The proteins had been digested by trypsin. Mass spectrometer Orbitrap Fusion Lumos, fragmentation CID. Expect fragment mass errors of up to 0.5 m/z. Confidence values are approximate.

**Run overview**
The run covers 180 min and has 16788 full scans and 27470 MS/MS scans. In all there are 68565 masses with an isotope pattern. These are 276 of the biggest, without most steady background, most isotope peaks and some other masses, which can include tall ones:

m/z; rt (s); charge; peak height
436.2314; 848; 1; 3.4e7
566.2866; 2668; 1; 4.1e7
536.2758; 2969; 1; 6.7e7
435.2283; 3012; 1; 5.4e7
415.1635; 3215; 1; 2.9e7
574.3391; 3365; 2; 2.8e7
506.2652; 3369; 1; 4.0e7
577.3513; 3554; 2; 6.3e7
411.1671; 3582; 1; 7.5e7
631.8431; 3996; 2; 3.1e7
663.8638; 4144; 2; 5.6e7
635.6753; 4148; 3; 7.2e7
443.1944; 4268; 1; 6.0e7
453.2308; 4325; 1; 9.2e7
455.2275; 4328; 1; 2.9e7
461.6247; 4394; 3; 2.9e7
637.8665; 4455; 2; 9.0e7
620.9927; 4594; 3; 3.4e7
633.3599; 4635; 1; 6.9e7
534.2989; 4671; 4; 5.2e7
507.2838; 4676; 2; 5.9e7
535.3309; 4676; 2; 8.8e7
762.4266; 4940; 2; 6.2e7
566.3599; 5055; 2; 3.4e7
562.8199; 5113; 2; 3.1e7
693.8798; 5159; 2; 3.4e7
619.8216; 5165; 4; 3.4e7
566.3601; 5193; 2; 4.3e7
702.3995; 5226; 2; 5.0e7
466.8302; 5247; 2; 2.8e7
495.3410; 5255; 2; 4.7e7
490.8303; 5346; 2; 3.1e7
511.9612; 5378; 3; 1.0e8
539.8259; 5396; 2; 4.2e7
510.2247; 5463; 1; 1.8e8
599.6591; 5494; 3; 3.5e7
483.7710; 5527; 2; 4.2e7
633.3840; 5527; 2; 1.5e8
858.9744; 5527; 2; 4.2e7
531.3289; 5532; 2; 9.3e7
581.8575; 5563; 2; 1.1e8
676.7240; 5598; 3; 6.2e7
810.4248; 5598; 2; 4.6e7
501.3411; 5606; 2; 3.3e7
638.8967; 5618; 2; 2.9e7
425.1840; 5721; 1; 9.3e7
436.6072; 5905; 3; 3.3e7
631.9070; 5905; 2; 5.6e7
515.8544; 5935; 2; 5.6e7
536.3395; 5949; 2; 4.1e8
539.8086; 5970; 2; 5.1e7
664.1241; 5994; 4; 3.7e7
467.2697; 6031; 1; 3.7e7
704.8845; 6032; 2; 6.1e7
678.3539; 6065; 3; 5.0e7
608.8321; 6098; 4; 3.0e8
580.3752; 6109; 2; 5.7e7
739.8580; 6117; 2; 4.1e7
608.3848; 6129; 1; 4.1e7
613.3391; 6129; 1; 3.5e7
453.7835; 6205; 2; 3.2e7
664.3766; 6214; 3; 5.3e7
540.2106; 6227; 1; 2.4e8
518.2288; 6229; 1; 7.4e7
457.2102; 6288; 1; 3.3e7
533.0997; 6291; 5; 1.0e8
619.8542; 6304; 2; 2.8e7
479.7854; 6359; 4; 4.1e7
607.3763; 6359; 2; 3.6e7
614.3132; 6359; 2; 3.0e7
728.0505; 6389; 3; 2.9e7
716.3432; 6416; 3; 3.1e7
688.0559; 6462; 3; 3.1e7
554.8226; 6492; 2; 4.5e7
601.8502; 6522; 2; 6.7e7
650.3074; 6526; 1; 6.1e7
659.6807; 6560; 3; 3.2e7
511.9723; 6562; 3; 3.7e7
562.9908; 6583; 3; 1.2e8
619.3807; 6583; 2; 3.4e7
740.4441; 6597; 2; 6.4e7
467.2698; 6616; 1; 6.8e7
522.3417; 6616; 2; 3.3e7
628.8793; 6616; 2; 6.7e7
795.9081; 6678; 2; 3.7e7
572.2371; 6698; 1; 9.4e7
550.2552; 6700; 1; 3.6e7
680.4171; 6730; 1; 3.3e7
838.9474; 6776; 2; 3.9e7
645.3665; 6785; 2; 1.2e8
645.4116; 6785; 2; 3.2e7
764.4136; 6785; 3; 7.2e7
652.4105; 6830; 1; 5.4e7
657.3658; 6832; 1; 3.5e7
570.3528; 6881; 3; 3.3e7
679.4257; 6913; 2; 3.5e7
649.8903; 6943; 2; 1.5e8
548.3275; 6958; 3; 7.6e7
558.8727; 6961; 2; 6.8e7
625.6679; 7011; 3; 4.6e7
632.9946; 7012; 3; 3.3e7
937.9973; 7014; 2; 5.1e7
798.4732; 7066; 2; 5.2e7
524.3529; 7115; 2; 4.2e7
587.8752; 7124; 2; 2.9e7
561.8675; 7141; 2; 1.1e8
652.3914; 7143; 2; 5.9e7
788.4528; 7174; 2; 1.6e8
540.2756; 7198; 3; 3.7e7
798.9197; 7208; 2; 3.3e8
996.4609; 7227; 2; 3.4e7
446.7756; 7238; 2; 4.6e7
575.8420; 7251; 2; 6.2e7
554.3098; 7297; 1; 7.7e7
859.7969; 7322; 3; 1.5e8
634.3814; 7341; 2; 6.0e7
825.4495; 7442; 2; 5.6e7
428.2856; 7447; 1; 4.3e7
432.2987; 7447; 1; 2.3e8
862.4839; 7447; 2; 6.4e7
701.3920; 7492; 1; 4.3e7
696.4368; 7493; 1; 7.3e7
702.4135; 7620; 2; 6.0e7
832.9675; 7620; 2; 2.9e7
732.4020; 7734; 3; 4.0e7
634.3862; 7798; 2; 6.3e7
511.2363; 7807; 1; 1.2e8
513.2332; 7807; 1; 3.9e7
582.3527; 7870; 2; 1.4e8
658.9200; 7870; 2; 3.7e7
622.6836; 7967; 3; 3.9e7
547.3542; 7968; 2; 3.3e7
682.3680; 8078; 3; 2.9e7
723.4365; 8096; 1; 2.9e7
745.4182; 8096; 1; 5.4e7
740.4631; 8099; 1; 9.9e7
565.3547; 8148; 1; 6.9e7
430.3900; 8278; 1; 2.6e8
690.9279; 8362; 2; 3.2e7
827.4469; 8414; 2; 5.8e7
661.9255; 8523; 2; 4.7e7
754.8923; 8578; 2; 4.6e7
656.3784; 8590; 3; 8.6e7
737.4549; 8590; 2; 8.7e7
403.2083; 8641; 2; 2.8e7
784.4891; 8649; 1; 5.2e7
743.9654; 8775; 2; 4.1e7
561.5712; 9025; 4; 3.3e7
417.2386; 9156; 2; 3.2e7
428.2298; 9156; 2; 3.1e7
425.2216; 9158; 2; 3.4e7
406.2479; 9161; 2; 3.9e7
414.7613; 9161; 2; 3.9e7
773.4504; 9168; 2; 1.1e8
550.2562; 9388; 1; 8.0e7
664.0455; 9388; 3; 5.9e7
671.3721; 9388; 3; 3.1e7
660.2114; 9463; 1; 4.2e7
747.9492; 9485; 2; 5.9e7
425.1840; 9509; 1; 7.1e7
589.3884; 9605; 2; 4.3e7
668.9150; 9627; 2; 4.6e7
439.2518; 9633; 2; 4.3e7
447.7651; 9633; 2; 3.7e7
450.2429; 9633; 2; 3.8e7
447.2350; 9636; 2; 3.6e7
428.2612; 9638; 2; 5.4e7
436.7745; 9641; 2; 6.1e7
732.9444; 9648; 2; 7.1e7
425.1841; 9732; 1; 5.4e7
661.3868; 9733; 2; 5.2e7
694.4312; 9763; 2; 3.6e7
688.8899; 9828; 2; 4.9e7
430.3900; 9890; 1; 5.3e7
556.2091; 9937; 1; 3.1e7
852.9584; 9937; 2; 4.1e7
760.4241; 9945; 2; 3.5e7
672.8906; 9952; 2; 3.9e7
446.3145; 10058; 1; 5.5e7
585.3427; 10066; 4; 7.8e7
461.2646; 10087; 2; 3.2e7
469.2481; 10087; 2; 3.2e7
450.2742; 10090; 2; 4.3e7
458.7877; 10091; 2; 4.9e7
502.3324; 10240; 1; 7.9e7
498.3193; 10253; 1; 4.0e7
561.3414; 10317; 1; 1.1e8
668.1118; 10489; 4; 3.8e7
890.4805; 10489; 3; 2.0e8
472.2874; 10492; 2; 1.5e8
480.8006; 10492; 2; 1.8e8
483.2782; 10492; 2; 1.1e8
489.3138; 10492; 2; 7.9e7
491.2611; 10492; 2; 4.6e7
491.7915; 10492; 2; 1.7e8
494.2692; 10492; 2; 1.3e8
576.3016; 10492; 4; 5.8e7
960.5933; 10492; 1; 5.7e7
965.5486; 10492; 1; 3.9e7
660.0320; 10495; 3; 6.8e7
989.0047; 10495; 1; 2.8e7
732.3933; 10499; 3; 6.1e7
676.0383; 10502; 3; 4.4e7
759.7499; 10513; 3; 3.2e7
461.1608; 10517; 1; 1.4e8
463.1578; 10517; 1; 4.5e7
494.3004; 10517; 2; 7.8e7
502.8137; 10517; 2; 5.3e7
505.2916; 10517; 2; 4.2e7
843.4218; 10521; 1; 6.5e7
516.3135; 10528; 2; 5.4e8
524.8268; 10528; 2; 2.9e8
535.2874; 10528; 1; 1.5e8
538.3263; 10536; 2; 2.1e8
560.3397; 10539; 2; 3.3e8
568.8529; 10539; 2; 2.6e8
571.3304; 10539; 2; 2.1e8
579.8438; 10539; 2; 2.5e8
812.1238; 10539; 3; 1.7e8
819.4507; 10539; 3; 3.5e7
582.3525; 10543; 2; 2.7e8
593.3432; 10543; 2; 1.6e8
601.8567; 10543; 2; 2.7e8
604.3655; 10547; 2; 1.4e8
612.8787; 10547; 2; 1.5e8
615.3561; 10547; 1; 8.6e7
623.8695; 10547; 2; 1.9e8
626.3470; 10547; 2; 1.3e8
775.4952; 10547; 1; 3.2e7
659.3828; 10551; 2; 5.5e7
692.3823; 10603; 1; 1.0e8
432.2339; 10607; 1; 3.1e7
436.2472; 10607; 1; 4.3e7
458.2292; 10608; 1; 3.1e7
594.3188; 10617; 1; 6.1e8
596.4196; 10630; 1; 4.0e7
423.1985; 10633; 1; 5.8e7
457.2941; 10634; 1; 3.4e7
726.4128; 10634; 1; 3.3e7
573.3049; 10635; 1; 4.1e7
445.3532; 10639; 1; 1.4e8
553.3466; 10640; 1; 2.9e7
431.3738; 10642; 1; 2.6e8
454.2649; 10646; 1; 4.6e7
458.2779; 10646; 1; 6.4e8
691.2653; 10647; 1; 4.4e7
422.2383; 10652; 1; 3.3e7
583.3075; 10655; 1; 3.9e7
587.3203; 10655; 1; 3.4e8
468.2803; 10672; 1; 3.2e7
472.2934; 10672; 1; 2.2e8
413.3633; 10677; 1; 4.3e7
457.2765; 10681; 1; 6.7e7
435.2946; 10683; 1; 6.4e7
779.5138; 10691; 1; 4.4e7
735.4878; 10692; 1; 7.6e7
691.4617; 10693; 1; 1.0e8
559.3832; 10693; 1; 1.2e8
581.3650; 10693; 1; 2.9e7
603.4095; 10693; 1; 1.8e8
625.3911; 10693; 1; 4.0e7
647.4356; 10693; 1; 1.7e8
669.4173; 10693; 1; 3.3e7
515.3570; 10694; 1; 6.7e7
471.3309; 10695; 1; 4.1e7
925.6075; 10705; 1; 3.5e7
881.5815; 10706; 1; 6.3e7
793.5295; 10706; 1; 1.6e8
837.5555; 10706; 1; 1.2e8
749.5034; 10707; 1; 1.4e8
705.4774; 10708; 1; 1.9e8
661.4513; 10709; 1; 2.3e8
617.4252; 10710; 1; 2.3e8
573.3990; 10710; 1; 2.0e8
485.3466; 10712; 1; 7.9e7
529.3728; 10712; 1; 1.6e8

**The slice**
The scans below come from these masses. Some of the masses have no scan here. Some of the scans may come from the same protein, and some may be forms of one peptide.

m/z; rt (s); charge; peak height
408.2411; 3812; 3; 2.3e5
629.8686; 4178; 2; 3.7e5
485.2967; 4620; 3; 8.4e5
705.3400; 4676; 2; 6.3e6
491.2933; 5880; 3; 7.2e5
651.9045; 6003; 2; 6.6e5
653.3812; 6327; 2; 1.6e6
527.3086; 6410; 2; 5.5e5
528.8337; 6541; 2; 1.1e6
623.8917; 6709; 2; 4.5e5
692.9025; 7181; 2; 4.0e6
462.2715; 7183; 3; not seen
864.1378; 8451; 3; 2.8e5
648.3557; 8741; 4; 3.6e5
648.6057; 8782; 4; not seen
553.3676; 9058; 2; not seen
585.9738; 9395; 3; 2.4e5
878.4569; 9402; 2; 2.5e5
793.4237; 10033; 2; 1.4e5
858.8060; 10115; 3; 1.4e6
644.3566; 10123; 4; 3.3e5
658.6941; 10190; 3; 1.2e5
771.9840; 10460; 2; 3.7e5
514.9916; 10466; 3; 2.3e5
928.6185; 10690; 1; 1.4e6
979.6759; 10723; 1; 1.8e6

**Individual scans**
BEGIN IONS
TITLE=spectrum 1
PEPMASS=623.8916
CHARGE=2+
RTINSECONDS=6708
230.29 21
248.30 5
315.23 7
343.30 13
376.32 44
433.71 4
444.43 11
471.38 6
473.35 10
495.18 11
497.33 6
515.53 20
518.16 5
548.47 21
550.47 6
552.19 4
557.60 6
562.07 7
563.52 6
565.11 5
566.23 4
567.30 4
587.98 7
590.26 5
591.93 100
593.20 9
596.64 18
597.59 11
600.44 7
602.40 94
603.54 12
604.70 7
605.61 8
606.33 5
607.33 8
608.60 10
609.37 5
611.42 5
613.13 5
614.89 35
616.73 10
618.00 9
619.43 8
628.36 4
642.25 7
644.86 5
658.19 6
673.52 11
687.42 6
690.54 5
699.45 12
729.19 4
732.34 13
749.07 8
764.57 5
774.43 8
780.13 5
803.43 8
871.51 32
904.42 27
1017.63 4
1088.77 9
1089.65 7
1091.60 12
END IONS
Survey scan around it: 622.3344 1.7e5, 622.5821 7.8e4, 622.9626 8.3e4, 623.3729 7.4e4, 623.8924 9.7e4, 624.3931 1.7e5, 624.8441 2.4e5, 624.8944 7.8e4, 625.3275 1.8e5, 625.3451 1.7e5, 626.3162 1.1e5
Call: (+229.16)-ITALAGDK(+229.16), 0.99
Matched peaks: 376.32 [y1+], 548.47 [y3+], 619.43 [y4+], 732.34 [y5+], 803.43 [y6+], 904.42 [y7+], 343.30 [b1+], 444.43 [b2+], 515.53 [b3+], 628.36 [b4+], 699.45 [b5+], 871.51 [b7+], 473.35 [y2-H2O+], 602.40 [y4-NH3+], 497.33 [b3-H2O+], 315.23 [a1+], 600.44 [a4+], 614.89 [prec-H2O++], 603.54 [y4-NH3+ isotope]

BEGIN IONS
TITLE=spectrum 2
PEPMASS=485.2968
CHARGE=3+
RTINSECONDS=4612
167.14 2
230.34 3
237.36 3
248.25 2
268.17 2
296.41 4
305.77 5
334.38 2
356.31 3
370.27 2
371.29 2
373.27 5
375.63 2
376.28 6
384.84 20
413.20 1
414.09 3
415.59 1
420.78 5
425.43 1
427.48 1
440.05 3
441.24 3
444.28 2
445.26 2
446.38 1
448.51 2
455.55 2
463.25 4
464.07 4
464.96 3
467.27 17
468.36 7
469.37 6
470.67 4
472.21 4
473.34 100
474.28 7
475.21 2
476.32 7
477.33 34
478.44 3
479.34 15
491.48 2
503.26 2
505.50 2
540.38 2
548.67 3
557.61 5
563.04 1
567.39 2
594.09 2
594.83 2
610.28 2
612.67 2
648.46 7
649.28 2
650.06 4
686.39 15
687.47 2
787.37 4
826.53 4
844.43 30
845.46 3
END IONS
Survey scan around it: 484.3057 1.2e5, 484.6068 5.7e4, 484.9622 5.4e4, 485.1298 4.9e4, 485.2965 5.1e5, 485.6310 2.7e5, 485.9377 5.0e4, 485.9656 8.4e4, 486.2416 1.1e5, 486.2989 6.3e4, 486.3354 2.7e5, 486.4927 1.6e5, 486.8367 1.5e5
Call: (+229.16)-TLIETGHPK(+229.16), 0.99
Matched peaks: 376.28 [y1+], 473.34 [y2+], 384.84 [y5++], 444.28 [b2+], 686.39 [b4+], 787.37 [b5+], 844.43 [b6+], 479.34 [prec-H2O+++], 474.28 [y2+ isotope], 687.47 [b4+ isotope], 845.46 [b6+ isotope]

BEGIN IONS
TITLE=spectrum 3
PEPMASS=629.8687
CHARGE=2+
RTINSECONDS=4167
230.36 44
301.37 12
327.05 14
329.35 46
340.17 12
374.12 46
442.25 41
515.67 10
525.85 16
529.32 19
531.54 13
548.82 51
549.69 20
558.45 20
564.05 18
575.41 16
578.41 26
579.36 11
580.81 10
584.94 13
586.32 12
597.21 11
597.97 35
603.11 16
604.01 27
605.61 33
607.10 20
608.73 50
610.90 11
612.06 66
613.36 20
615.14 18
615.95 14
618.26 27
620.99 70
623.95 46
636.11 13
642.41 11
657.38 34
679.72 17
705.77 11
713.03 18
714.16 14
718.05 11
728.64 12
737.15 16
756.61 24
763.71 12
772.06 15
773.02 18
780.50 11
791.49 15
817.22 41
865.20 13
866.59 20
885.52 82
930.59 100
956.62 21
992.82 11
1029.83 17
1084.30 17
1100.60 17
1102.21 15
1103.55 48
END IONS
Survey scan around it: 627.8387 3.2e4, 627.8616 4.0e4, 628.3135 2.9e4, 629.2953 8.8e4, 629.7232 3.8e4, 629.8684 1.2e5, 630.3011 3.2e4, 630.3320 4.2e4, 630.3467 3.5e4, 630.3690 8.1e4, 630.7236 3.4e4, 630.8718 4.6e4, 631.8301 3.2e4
Call: (+229.16)-VISQVEAQR, 0.99
Matched peaks: 374.12 [y3+], 817.22 [y7+], 930.59 [y8+], 329.35 [b1+], 442.25 [b2+], 529.32 [b3+], 657.38 [b4+], 756.61 [b5+], 885.52 [b6+], 956.62 [b7+], 301.37 [a1+], 620.99 [prec-H2O++]

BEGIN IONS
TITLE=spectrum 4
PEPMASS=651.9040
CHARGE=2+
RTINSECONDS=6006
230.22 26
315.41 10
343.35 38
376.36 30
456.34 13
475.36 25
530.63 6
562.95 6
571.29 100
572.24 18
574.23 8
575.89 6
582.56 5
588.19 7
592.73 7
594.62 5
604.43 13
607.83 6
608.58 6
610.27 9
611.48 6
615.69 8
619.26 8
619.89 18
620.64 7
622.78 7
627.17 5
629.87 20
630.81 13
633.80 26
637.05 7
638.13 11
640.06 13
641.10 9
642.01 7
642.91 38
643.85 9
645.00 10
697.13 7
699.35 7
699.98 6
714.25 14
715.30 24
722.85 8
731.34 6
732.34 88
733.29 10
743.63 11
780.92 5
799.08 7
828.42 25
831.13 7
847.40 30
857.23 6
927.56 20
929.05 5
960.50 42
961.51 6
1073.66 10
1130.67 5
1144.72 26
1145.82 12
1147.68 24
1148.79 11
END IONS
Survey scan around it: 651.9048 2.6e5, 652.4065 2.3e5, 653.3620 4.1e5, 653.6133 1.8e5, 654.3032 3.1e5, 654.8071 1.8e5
Call: (+229.16)-IIDQEVK(+229.16), 0.98
Matched peaks: 376.36 [y1+], 475.36 [y2+], 604.43 [y3+], 732.34 [y4+], 847.40 [y5+], 960.50 [y6+], 343.35 [b1+], 456.34 [b2+], 571.29 [b3+], 699.35 [b4+], 828.42 [b5+], 927.56 [b6+], 315.41 [a1+], 642.91 [prec-H2O++], 572.24 [b3+ isotope], 733.29 [y4+ isotope], 961.51 [y6+ isotope]

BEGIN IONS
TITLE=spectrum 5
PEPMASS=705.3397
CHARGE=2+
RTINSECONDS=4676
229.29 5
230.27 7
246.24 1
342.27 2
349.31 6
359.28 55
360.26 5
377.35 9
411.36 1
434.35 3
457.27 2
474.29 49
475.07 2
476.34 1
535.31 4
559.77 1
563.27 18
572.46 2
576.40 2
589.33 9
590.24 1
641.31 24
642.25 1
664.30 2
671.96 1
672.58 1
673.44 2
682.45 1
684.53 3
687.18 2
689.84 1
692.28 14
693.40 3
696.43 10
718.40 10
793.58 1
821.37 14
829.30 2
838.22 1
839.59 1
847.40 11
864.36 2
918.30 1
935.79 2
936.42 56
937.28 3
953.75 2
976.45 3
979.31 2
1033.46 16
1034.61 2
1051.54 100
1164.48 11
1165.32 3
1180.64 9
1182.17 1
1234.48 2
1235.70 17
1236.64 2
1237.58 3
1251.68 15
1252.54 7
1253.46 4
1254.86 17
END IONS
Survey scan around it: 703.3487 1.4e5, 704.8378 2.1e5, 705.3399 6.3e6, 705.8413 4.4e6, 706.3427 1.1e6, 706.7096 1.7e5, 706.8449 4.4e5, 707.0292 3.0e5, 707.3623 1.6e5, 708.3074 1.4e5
Call: (+229.16)-FGEEEDDIAR, 0.99
Matched peaks: 359.28 [y3+], 474.29 [y4+], 589.33 [y5+], 718.40 [y6+], 847.40 [y7+], 976.45 [y8+], 1033.46 [y9+], 377.35 [b1+], 434.35 [b2+], 563.27 [b3+], 692.28 [b4+], 821.37 [b5+], 936.42 [b6+], 1051.54 [b7+], 1164.48 [b8+], 1235.70 [b9+], 229.29 [y2-NH3+], 342.27 [y3-NH3+], 457.27 [y4-NH3+], 829.30 [y7-H2O+], 349.31 [a1+], 535.31 [a3+], 696.43 [prec-H2O++], 360.26 [y3+ isotope], 590.24 [y5+ isotope], 693.40 [b4+ isotope], 937.28 [b6+ isotope], 1034.61 [y9+ isotope], 1165.32 [b8+ isotope], 1236.64 [b9+ isotope]

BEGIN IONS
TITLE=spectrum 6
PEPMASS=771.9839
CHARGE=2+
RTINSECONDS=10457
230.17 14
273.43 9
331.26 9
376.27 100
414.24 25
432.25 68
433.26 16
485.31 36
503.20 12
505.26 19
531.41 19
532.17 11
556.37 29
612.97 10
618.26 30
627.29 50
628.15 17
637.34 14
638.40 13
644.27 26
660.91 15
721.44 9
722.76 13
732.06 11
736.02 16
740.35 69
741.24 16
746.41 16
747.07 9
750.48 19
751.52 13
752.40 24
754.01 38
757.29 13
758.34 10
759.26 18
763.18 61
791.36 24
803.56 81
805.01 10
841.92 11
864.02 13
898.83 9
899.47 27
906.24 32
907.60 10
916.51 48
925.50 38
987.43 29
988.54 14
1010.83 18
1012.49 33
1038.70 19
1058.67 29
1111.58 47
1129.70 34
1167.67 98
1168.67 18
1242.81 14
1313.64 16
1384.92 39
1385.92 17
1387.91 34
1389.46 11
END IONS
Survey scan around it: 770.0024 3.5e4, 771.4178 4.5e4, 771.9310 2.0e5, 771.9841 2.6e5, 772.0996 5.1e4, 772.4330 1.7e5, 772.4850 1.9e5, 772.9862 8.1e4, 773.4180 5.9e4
Call: (+229.16)-ALAAALGQIEK(+229.16), 0.99
Matched peaks: 376.27 [y1+], 505.26 [y2+], 618.26 [y3+], 746.41 [y4+], 803.56 [y5+], 916.51 [y6+], 987.43 [y7+], 1058.67 [y8+], 1129.70 [y9+], 1242.81 [y10+], 414.24 [b2+], 485.31 [b3+], 556.37 [b4+], 627.29 [b5+], 740.35 [b6+], 925.50 [b8+], 1038.70 [b9+], 1167.67 [b10+], 899.47 [y6-NH3+], 907.60 [b8-H2O+], 763.18 [prec-H2O++], 628.15 [b5+ isotope], 741.24 [b6+ isotope], 988.54 [y7+ isotope], 1168.67 [b10+ isotope]

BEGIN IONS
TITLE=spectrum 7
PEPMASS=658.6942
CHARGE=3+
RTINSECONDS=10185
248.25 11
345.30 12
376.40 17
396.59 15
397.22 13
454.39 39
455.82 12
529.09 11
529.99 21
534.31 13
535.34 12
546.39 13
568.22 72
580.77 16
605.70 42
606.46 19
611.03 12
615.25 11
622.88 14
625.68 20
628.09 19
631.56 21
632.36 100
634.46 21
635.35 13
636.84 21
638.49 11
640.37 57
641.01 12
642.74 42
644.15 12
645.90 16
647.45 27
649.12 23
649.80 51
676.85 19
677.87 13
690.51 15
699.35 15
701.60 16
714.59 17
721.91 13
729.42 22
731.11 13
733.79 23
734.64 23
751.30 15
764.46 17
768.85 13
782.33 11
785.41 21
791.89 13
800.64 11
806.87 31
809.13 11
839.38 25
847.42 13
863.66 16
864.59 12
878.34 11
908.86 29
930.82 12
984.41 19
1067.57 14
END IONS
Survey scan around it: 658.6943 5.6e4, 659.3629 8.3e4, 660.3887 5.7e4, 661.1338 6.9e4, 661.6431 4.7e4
Call: (+229.16)-DQGPPDLDDIFRK(+229.16), 0.99
Matched peaks: 376.40 [y1+], 454.39 [y5++], 568.22 [y7++], 345.30 [b1+], 839.38 [b6+], 1067.57 [b8+], 534.31 [b8++], 721.91 [b11++]

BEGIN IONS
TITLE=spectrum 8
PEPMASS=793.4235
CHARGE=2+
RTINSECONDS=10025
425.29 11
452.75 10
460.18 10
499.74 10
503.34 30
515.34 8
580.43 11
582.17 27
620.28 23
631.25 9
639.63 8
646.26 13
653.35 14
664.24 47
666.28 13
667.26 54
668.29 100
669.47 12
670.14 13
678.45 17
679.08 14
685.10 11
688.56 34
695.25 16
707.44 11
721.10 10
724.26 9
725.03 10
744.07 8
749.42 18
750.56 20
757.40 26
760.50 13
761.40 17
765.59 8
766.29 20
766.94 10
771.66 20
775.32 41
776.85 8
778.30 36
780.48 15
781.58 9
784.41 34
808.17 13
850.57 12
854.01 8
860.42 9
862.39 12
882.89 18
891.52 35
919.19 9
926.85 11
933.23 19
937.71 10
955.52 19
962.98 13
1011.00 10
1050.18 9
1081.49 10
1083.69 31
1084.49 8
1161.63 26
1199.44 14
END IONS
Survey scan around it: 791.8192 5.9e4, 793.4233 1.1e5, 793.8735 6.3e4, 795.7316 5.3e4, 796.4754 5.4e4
Call: (+229.16)-ASDVFLAVESYR, 0.90
Matched peaks: 425.29 [y3+], 653.35 [y5+], 724.26 [y6+], 1083.69 [y9+], 503.34 [b3+], 749.42 [b5+], 862.39 [b6+], 1161.63 [b9+], 784.41 [prec-H2O++], 1084.49 [y9+ isotope]

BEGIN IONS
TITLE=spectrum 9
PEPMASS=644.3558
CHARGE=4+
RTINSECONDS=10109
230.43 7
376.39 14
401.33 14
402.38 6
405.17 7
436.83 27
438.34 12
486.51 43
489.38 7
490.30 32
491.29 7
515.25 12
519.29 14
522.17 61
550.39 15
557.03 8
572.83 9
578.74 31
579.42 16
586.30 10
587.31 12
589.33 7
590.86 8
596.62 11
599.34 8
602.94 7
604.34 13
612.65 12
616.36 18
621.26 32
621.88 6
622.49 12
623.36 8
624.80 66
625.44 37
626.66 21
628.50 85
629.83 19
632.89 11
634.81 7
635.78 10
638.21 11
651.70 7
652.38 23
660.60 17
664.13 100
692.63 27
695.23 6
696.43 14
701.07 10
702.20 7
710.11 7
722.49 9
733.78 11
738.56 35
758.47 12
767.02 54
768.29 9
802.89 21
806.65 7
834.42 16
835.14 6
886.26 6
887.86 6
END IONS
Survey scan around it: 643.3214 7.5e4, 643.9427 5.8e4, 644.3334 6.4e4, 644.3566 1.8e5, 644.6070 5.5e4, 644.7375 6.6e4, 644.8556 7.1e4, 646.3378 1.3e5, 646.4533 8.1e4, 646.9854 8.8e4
Call: (+229.16)-SLATAAGAVAGGVAGQGVQSAMNK(+229.16), 0.99
Matched peaks: 376.39 [y1+], 490.30 [y2+], 621.26 [y3+], 624.80 [y10++], 660.60 [y11++], 710.11 [y12++], 738.56 [y13++], 767.02 [y14++], 802.89 [y15++], 486.51 [b9++], 578.74 [b12++], 628.50 [b13++], 664.13 [b14++], 834.42 [b18++], 604.34 [y3-NH3+], 692.63 [b15++ or y4+], 491.29 [y2+ isotope]

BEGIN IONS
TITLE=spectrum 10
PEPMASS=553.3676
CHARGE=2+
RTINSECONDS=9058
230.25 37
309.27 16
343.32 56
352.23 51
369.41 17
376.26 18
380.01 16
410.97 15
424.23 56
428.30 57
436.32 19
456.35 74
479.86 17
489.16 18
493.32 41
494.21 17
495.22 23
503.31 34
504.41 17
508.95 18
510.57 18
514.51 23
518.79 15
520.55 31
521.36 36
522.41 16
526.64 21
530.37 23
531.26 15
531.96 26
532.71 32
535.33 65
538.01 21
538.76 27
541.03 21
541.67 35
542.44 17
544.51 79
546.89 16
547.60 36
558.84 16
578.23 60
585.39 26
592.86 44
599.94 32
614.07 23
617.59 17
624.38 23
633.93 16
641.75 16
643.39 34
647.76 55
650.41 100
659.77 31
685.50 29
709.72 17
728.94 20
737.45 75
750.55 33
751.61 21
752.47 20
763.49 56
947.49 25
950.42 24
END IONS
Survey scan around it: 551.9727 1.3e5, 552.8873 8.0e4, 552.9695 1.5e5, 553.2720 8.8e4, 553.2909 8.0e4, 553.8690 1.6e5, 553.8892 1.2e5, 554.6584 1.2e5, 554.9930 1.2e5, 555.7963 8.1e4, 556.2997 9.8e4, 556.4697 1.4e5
Call: (+229.16)-ILPALPPR, 0.90
Matched peaks: 650.41 [y6+], 763.49 [y7+], 343.32 [b1+], 456.35 [b2+], 624.38 [b4+], 737.45 [b5+], 428.30 [a2+], 544.51 [prec-H2O++]

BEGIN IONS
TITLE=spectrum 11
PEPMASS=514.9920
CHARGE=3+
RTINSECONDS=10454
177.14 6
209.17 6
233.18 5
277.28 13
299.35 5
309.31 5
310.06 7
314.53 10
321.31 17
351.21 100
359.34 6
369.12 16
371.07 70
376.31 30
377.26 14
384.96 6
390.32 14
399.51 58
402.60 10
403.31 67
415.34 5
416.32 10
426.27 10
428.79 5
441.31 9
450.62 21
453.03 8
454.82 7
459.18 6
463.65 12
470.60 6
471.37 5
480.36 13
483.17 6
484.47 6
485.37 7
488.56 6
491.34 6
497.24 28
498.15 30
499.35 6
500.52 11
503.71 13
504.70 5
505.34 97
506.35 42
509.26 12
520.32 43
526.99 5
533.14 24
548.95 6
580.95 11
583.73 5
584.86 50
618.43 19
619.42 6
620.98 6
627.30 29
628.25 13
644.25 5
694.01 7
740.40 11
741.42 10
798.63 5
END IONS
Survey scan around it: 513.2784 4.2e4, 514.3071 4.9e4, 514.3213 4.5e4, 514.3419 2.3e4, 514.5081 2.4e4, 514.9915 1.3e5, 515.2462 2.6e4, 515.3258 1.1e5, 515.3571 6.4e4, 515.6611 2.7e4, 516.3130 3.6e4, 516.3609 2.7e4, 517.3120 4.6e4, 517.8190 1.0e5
Same neutral mass as scan 6, in a different charge state and at about the same time. The peaks in common include scan 6's b3+, b5+, b6+, y1+, y2+ and y3+.
Call: (+229.16)-ALAAALGQIEK(+229.16), 0.98
Matched peaks: 376.31 [y1+], 505.34 [y2+], 618.43 [y3+], 402.60 [y5++], 485.37 [b3+], 627.30 [b5+], 314.53 [b5++], 740.40 [b6+], 371.07 [b6++], 399.51 [b7++], 463.65 [b8++], 520.32 [b9++], 390.32 [b7-H2O++], 509.26 [prec-H2O+++], 506.35 [y2+ isotope], 619.42 [y3+ isotope], 628.25 [b5+ isotope]

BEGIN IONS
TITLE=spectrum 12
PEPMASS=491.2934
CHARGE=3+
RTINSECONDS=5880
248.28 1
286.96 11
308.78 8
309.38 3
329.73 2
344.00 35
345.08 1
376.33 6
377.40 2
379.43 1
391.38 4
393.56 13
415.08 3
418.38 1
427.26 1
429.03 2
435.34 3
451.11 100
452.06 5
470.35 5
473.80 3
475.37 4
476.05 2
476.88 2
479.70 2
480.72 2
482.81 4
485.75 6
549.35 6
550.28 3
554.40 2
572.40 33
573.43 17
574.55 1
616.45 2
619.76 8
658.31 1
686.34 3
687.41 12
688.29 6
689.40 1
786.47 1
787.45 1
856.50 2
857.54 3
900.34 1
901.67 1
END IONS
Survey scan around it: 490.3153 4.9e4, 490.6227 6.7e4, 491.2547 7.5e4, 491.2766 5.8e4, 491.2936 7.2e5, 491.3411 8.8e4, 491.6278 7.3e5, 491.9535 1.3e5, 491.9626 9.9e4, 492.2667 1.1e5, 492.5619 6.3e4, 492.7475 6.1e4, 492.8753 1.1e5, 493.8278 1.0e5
Call: (+229.16)-TFAHVDPVK(+229.16), 0.99
Matched peaks: 376.33 [y1+], 475.37 [y2+], 572.40 [y3+], 286.96 [y3++], 687.41 [y4+], 786.47 [y5+], 308.78 [y6+++], 549.35 [b3+], 686.34 [b4+], 451.11 [b6++], 344.00 [b4++ or y4++], 393.56 [b5++ or y5++], 377.40 [y1+ isotope], 550.28 [b3+ isotope], 688.29 [y4+ isotope]

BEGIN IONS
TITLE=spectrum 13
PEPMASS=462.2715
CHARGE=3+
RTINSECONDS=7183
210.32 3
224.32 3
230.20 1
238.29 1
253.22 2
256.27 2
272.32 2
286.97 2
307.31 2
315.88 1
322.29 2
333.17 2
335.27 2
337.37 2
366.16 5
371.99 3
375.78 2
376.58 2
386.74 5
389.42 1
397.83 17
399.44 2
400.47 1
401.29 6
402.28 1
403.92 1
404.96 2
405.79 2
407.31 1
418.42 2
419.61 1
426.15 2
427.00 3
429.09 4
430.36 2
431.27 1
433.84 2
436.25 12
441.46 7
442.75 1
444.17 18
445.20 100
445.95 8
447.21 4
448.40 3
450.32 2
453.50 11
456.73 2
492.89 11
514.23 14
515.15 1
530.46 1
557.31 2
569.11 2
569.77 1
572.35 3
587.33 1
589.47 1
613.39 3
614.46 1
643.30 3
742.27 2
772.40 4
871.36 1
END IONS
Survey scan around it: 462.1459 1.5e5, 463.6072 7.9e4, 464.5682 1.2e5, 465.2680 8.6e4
Call: (+229.16)-QTLAEVIEPR, 0.99
Matched peaks: 401.29 [y3+], 514.23 [y4+], 613.39 [y5+], 572.35 [b3+], 643.30 [b4+], 772.40 [b5+], 386.74 [b5++], 436.25 [b6++], 492.89 [b7++], 557.31 [b8++], 402.28 [y3+ isotope], 515.15 [y4+ isotope], 614.46 [y5+ isotope]

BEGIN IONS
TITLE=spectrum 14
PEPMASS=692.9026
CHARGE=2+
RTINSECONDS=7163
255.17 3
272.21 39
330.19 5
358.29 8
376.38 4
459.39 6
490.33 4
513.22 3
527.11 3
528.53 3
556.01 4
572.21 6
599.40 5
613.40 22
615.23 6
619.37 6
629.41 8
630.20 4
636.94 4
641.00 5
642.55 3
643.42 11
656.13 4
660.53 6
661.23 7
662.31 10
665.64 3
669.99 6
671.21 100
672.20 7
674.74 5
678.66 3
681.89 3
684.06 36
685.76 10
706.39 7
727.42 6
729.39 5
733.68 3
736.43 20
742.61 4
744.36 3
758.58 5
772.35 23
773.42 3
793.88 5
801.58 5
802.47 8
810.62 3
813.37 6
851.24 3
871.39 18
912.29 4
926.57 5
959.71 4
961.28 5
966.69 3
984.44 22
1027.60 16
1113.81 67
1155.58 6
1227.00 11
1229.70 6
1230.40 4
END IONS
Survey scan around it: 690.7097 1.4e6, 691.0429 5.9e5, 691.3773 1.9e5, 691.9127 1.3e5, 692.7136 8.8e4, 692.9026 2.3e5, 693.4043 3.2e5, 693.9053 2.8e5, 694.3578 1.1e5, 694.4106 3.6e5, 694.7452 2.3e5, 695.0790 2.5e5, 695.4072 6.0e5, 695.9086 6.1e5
The same neutral mass as scan 13, at another charge and at about the same time. Recurring here: that scan's b4+, b5+ and y5+.
Call: (+229.16)-QTLAEVIEPR, 0.99
Matched peaks: 272.21 [y2+], 613.40 [y5+], 813.37 [y7+], 926.57 [y8+], 1027.60 [y9+], 358.29 [b1+], 459.39 [b2+], 643.42 [b4+], 772.35 [b5+], 871.39 [b6+], 984.44 [b7+], 1113.81 [b8+], 255.17 [y2-NH3+], 966.69 [b7-H2O+], 330.19 [a1+], 684.06 [prec-H2O++], 773.42 [b5+ isotope]

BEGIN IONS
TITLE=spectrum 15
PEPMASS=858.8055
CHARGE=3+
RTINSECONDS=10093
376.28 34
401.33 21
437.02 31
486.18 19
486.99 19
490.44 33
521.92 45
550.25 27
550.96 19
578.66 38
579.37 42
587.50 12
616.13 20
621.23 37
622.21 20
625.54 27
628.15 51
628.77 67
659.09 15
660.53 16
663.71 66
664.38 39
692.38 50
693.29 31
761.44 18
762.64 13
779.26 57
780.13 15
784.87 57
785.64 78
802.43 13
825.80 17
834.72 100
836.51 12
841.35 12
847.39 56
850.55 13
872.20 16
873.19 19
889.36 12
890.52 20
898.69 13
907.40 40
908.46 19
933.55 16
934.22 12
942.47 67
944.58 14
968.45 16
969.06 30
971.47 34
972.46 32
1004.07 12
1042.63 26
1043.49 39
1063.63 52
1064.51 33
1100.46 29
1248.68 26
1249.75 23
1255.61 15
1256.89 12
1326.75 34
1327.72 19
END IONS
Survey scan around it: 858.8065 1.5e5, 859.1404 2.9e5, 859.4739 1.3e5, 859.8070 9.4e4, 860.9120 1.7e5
The same neutral mass as scan 9, at another charge and at about the same time. Shared peaks include scan 9's b13++, b14++, b18++, y1+, y2+, y3+, y11++ and y15++.
Call: (+229.16)-SLATAAGAVAGGVAGQGVQSAMNK(+229.16), 0.99
Matched peaks: 376.28 [y1+], 490.44 [y2+], 621.23 [y3+], 692.38 [y4+], 779.26 [y5+], 907.40 [y6+], 1063.63 [y8+], 1248.68 [y10+], 660.53 [y11++], 802.43 [y15++], 971.47 [b9+], 1042.63 [b10+], 578.66 [b12++], 1255.61 [b13+], 628.77 [b13++], 1326.75 [b14+], 663.71 [b14++], 784.87 [b17++], 834.72 [b18++], 898.69 [b19++], 1043.49 [b22++], 1100.46 [b23++], 761.44 [y5-H2O+], 890.52 [y6-NH3+], 622.21 [y3+ isotope], 780.13 [y5+ isotope], 908.46 [y6+ isotope], 1064.51 [y8+ isotope], 1249.75 [y10+ isotope], 1327.72 [b14+ isotope]

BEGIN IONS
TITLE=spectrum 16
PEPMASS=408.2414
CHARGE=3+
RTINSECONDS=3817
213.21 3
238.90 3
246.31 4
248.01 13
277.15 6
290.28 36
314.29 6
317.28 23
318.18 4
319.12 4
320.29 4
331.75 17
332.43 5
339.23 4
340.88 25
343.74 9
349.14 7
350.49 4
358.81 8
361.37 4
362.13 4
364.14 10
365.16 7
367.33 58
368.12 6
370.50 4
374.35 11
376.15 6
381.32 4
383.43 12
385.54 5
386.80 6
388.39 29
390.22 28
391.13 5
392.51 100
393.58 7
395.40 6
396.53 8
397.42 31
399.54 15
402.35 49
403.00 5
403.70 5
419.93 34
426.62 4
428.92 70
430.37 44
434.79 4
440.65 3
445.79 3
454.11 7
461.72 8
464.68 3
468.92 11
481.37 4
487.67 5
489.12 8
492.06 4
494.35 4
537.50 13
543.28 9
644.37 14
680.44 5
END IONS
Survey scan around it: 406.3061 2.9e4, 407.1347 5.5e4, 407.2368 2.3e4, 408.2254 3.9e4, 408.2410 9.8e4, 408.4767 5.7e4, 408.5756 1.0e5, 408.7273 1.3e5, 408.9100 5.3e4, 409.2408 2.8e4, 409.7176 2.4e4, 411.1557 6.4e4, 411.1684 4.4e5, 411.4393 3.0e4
Call: (+229.16)-HPDTLLAAR, 0.98
Matched peaks: 246.31 [y2+], 317.28 [y3+], 430.37 [y4+], 644.37 [y6+], 428.92 [y8++], 367.33 [b1+], 290.28 [b3++], 680.44 [b4+], 340.88 [b4++], 397.42 [b5++], 331.75 [b4-H2O++], 388.39 [b5-H2O++], 402.35 [prec-H2O+++]

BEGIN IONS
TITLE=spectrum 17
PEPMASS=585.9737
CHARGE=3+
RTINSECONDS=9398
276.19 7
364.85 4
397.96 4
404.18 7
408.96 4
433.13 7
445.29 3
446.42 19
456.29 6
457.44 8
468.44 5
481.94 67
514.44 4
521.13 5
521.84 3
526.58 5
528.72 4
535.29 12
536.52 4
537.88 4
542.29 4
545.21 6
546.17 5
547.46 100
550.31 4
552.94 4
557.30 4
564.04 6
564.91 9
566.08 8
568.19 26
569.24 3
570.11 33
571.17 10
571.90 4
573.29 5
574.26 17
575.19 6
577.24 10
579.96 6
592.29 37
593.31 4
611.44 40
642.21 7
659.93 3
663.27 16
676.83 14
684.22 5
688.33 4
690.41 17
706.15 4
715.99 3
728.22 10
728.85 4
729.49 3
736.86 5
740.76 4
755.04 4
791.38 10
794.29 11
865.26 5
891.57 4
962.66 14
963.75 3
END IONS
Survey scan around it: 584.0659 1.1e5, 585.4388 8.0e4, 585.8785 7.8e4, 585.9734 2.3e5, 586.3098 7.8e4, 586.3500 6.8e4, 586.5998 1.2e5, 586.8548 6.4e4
Call: (+229.16)-LGSQIYAMAGMQTR, 0.99
Matched peaks: 276.19 [y2+], 404.18 [y3+], 535.29 [y4+], 592.29 [y5+], 663.27 [y6+], 794.29 [y7+], 891.57 [b6+], 446.42 [b6++], 962.66 [b7+], 481.94 [b7++], 547.46 [b8++], 611.44 [b10++], 676.83 [b11++], 791.38 [b13++], 574.26 [y5-H2O+ or b9-H2O++], 593.31 [y5+ isotope], 963.75 [b7+ isotope]

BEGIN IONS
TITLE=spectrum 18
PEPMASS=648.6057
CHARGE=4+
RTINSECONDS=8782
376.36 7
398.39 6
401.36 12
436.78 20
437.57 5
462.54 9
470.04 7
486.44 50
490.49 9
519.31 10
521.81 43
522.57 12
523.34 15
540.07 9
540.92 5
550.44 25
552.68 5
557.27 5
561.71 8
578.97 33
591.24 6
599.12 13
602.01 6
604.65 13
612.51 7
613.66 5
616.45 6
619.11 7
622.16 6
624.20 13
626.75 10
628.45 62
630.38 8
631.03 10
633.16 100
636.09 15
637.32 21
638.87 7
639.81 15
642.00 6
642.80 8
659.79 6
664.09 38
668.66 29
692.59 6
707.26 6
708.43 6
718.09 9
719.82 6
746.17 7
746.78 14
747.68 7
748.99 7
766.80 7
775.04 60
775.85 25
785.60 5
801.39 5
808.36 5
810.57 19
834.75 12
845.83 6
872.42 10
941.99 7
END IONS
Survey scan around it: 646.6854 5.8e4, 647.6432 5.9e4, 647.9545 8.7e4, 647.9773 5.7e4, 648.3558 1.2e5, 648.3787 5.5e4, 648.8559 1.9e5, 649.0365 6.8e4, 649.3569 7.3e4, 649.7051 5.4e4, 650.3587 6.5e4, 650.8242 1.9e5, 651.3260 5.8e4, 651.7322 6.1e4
Call: (+229.16)-SLATAAGAVAGGVAGQGVQSAM(+15.99)NK(+229.16) isolated at M+1, 0.99
Matched peaks: 376.36 [y1+], 490.49 [y2+], 637.32 [y3+], 708.43 [y4+], 462.54 [y6++], 633.16 [y10++], 718.09 [y12++], 746.78 [y13++], 775.04 [y14++], 810.57 [y15++], 872.42 [b8+], 486.44 [b9++], 521.81 [b10++], 578.97 [b12++], 628.45 [b13++], 664.09 [b14++], 834.75 [b18++]

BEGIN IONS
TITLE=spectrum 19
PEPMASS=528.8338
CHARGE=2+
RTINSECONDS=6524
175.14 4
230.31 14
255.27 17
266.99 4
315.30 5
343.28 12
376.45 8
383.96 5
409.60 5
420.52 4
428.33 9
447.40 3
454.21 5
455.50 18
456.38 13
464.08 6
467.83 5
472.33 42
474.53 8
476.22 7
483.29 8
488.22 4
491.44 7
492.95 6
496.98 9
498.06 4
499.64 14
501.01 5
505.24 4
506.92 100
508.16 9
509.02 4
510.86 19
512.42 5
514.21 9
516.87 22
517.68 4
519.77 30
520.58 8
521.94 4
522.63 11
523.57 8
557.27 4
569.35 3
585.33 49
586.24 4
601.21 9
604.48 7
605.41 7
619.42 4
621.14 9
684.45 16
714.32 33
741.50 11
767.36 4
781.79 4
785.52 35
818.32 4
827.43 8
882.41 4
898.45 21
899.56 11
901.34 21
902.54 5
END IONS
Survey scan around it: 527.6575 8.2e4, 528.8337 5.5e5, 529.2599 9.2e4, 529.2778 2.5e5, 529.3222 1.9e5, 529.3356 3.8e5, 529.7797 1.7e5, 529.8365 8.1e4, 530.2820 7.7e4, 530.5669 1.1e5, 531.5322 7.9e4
Call: (+229.16)-LLEVTPR, 0.99
Matched peaks: 175.14 [y1+], 472.33 [y4+], 601.21 [y5+], 714.32 [y6+], 343.28 [b1+], 456.38 [b2+], 585.33 [b3+], 684.45 [b4+], 785.52 [b5+], 454.21 [y4-H2O+], 315.30 [a1+], 428.33 [a2+], 519.77 [prec-H2O++], 586.24 [b3+ isotope]

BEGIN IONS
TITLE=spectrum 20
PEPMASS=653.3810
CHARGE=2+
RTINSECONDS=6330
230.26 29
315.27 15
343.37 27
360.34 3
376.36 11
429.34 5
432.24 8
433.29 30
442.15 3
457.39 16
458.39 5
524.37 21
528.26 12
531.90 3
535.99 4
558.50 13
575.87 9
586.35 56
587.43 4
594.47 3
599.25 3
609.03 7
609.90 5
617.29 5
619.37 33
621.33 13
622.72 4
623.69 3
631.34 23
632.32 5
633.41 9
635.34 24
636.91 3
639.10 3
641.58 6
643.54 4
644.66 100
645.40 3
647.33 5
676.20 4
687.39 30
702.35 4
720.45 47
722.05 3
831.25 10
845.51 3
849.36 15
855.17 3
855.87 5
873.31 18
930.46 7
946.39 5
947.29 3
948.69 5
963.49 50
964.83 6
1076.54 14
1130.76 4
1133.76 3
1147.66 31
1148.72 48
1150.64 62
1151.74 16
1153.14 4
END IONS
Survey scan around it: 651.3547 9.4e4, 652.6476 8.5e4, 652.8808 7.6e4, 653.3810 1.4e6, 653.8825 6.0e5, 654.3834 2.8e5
Call: (+229.16)-LNETWGK(+229.16), 0.99
Matched peaks: 376.36 [y1+], 433.29 [y2+], 619.37 [y3+], 720.45 [y4+], 849.36 [y5+], 963.49 [y6+], 343.37 [b1+], 457.39 [b2+], 586.35 [b3+], 687.39 [b4+], 930.46 [b6+], 702.35 [y4-H2O+], 946.39 [y6-NH3+], 315.27 [a1+], 429.34 [a2+], 845.51 [a5+], 644.66 [prec-H2O++], 458.39 [b2+ isotope], 587.43 [b3+ isotope], 947.29 [y6-NH3+ isotope]

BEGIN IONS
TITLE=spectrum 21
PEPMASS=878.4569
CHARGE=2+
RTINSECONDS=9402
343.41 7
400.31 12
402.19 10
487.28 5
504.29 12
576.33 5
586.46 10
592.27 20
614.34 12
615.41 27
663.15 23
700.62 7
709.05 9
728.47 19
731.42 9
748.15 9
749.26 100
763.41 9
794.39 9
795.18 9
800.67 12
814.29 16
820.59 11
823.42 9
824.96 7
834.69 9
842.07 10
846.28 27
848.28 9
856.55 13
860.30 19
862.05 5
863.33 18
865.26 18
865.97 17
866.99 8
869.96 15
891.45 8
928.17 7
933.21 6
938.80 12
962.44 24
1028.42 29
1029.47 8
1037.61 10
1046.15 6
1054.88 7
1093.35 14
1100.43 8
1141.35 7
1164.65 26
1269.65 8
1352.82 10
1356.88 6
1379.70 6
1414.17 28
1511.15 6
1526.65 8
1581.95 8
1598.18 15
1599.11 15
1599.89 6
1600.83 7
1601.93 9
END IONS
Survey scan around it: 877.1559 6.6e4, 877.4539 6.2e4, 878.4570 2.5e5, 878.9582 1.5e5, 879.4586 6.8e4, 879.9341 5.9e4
Same neutral mass as scan 17, at another charge and at about the same time. Recurring here: scan 17's b6+, b7+, y5+, y6+ and y7+.
Call: (+229.16)-LGSQIYAMAGMQTR, 0.99
Matched peaks: 592.27 [y5+], 663.15 [y6+], 794.39 [y7+], 865.26 [y8+], 1028.42 [y9+], 1141.35 [y10+], 1269.65 [y11+], 343.41 [b1+], 400.31 [b2+], 487.28 [b3+], 615.41 [b4+], 728.47 [b5+], 891.45 [b6+], 962.44 [b7+], 1164.65 [b9+], 1352.82 [b11+], 1581.95 [b13+], 848.28 [y8-NH3+], 700.62 [a5+], 1029.47 [y9+ isotope]

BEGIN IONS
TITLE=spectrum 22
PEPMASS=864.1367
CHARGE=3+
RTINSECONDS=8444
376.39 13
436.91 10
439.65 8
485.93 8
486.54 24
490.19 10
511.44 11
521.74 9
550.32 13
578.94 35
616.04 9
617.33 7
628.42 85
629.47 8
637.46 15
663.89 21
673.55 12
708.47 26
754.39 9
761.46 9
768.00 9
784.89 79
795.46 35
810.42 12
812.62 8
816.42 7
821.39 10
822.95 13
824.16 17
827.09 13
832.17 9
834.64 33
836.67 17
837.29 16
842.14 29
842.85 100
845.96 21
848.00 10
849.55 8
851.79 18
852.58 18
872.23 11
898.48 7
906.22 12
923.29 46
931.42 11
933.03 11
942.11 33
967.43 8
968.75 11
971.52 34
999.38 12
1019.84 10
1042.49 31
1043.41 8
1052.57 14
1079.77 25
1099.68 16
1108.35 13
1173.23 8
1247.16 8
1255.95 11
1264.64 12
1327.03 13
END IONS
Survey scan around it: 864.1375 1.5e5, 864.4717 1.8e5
Against scan 15, the neutral mass is about 15.99 Da heavier. Recurring here: scan 15's b13+, b13++, b14++, b17++, b18++, b19++, y1+ and y2+. Shifted by that mass, divided by the ion's charge: that scan's b23++ to 1108.35, y3+ to 637.46, y4+ to 708.47, y5+ to 795.46, y6+ to 923.29.
Call: (+229.16)-SLATAAGAVAGGVAGQGVQSAM(+15.99)NK(+229.16), 0.99
Matched peaks: 376.39 [y1+], 490.19 [y2+], 637.46 [y3+], 708.47 [y4+], 795.46 [y5+], 923.29 [y6+], 1079.77 [y8+], 1264.64 [y10+], 810.42 [y15++], 673.55 [b5+], 971.52 [b9+], 1099.68 [b11+], 578.94 [b12++], 1255.95 [b13+], 628.42 [b13++], 663.89 [b14++], 784.89 [b17++], 834.64 [b18++], 898.48 [b19++], 942.11 [b20++], 1108.35 [b23++], 968.75 [b21-H2O++], 1042.49 [b10+ or b22-H2O++]

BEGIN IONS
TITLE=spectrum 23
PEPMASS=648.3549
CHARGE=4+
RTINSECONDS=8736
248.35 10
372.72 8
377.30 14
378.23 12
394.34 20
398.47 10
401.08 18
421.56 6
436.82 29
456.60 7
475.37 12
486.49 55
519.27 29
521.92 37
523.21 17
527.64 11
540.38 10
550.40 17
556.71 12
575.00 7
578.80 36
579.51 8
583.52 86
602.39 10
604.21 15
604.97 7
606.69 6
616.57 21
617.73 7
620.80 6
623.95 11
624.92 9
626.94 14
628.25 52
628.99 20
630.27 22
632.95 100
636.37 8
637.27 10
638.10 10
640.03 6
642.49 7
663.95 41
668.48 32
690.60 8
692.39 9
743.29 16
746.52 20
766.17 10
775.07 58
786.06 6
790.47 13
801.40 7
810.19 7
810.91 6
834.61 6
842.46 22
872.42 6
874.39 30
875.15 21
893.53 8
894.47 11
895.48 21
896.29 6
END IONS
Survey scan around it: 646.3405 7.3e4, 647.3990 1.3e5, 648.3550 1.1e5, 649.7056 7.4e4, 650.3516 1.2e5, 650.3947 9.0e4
The same neutral mass as scan 22, at another charge, but 5 min later. The peaks in common include scan 22's b12++, b13++, b14++, b18++ and y3+.
Call: (+229.16)-SLATAAGAVAGGVAGQGVQSAM(+15.99)NK(+229.16), 0.99
Matched peaks: 637.27 [y3+], 398.47 [y5++], 540.38 [y8++], 632.95 [y10++], 668.48 [y11++], 746.52 [y13++], 775.07 [y14++], 895.48 [y17++], 602.39 [b4+], 872.42 [b8+], 486.49 [b9++], 521.92 [b10++], 578.80 [b12++], 628.25 [b13++], 663.95 [b14++], 692.39 [b15++], 834.61 [b18++]

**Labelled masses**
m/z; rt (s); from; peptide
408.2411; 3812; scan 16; (+229.16)-HPDTLLAAR
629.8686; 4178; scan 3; (+229.16)-VISQVEAQR
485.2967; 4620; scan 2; (+229.16)-TLIETGHPK(+229.16)
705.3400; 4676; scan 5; (+229.16)-FGEEEDDIAR
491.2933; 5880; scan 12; (+229.16)-TFAHVDPVK(+229.16)
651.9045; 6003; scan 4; (+229.16)-IIDQEVK(+229.16)
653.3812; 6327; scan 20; (+229.16)-LNETWGK(+229.16)
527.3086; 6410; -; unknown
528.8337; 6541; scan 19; (+229.16)-LLEVTPR
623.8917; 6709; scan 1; (+229.16)-ITALAGDK(+229.16)
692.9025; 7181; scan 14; (+229.16)-QTLAEVIEPR
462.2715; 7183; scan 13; (+229.16)-QTLAEVIEPR
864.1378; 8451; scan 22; (+229.16)-SLATAAGAVAGGVAGQGVQSAM(+15.99)NK(+229.16)
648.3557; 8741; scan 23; (+229.16)-SLATAAGAVAGGVAGQGVQSAM(+15.99)NK(+229.16)
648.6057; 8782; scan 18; (+229.16)-SLATAAGAVAGGVAGQGVQSAM(+15.99)NK(+229.16) isolated at M+1
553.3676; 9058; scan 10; (+229.16)-ILPALPPR
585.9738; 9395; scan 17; (+229.16)-LGSQIYAMAGMQTR
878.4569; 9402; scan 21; (+229.16)-LGSQIYAMAGMQTR
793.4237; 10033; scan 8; (+229.16)-ASDVFLAVESYR
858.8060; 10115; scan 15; (+229.16)-SLATAAGAVAGGVAGQGVQSAMNK(+229.16)
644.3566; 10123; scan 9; (+229.16)-SLATAAGAVAGGVAGQGVQSAMNK(+229.16)
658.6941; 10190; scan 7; (+229.16)-DQGPPDLDDIFRK(+229.16)
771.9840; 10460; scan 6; (+229.16)-ALAAALGQIEK(+229.16)
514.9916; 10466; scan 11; (+229.16)-ALAAALGQIEK(+229.16)
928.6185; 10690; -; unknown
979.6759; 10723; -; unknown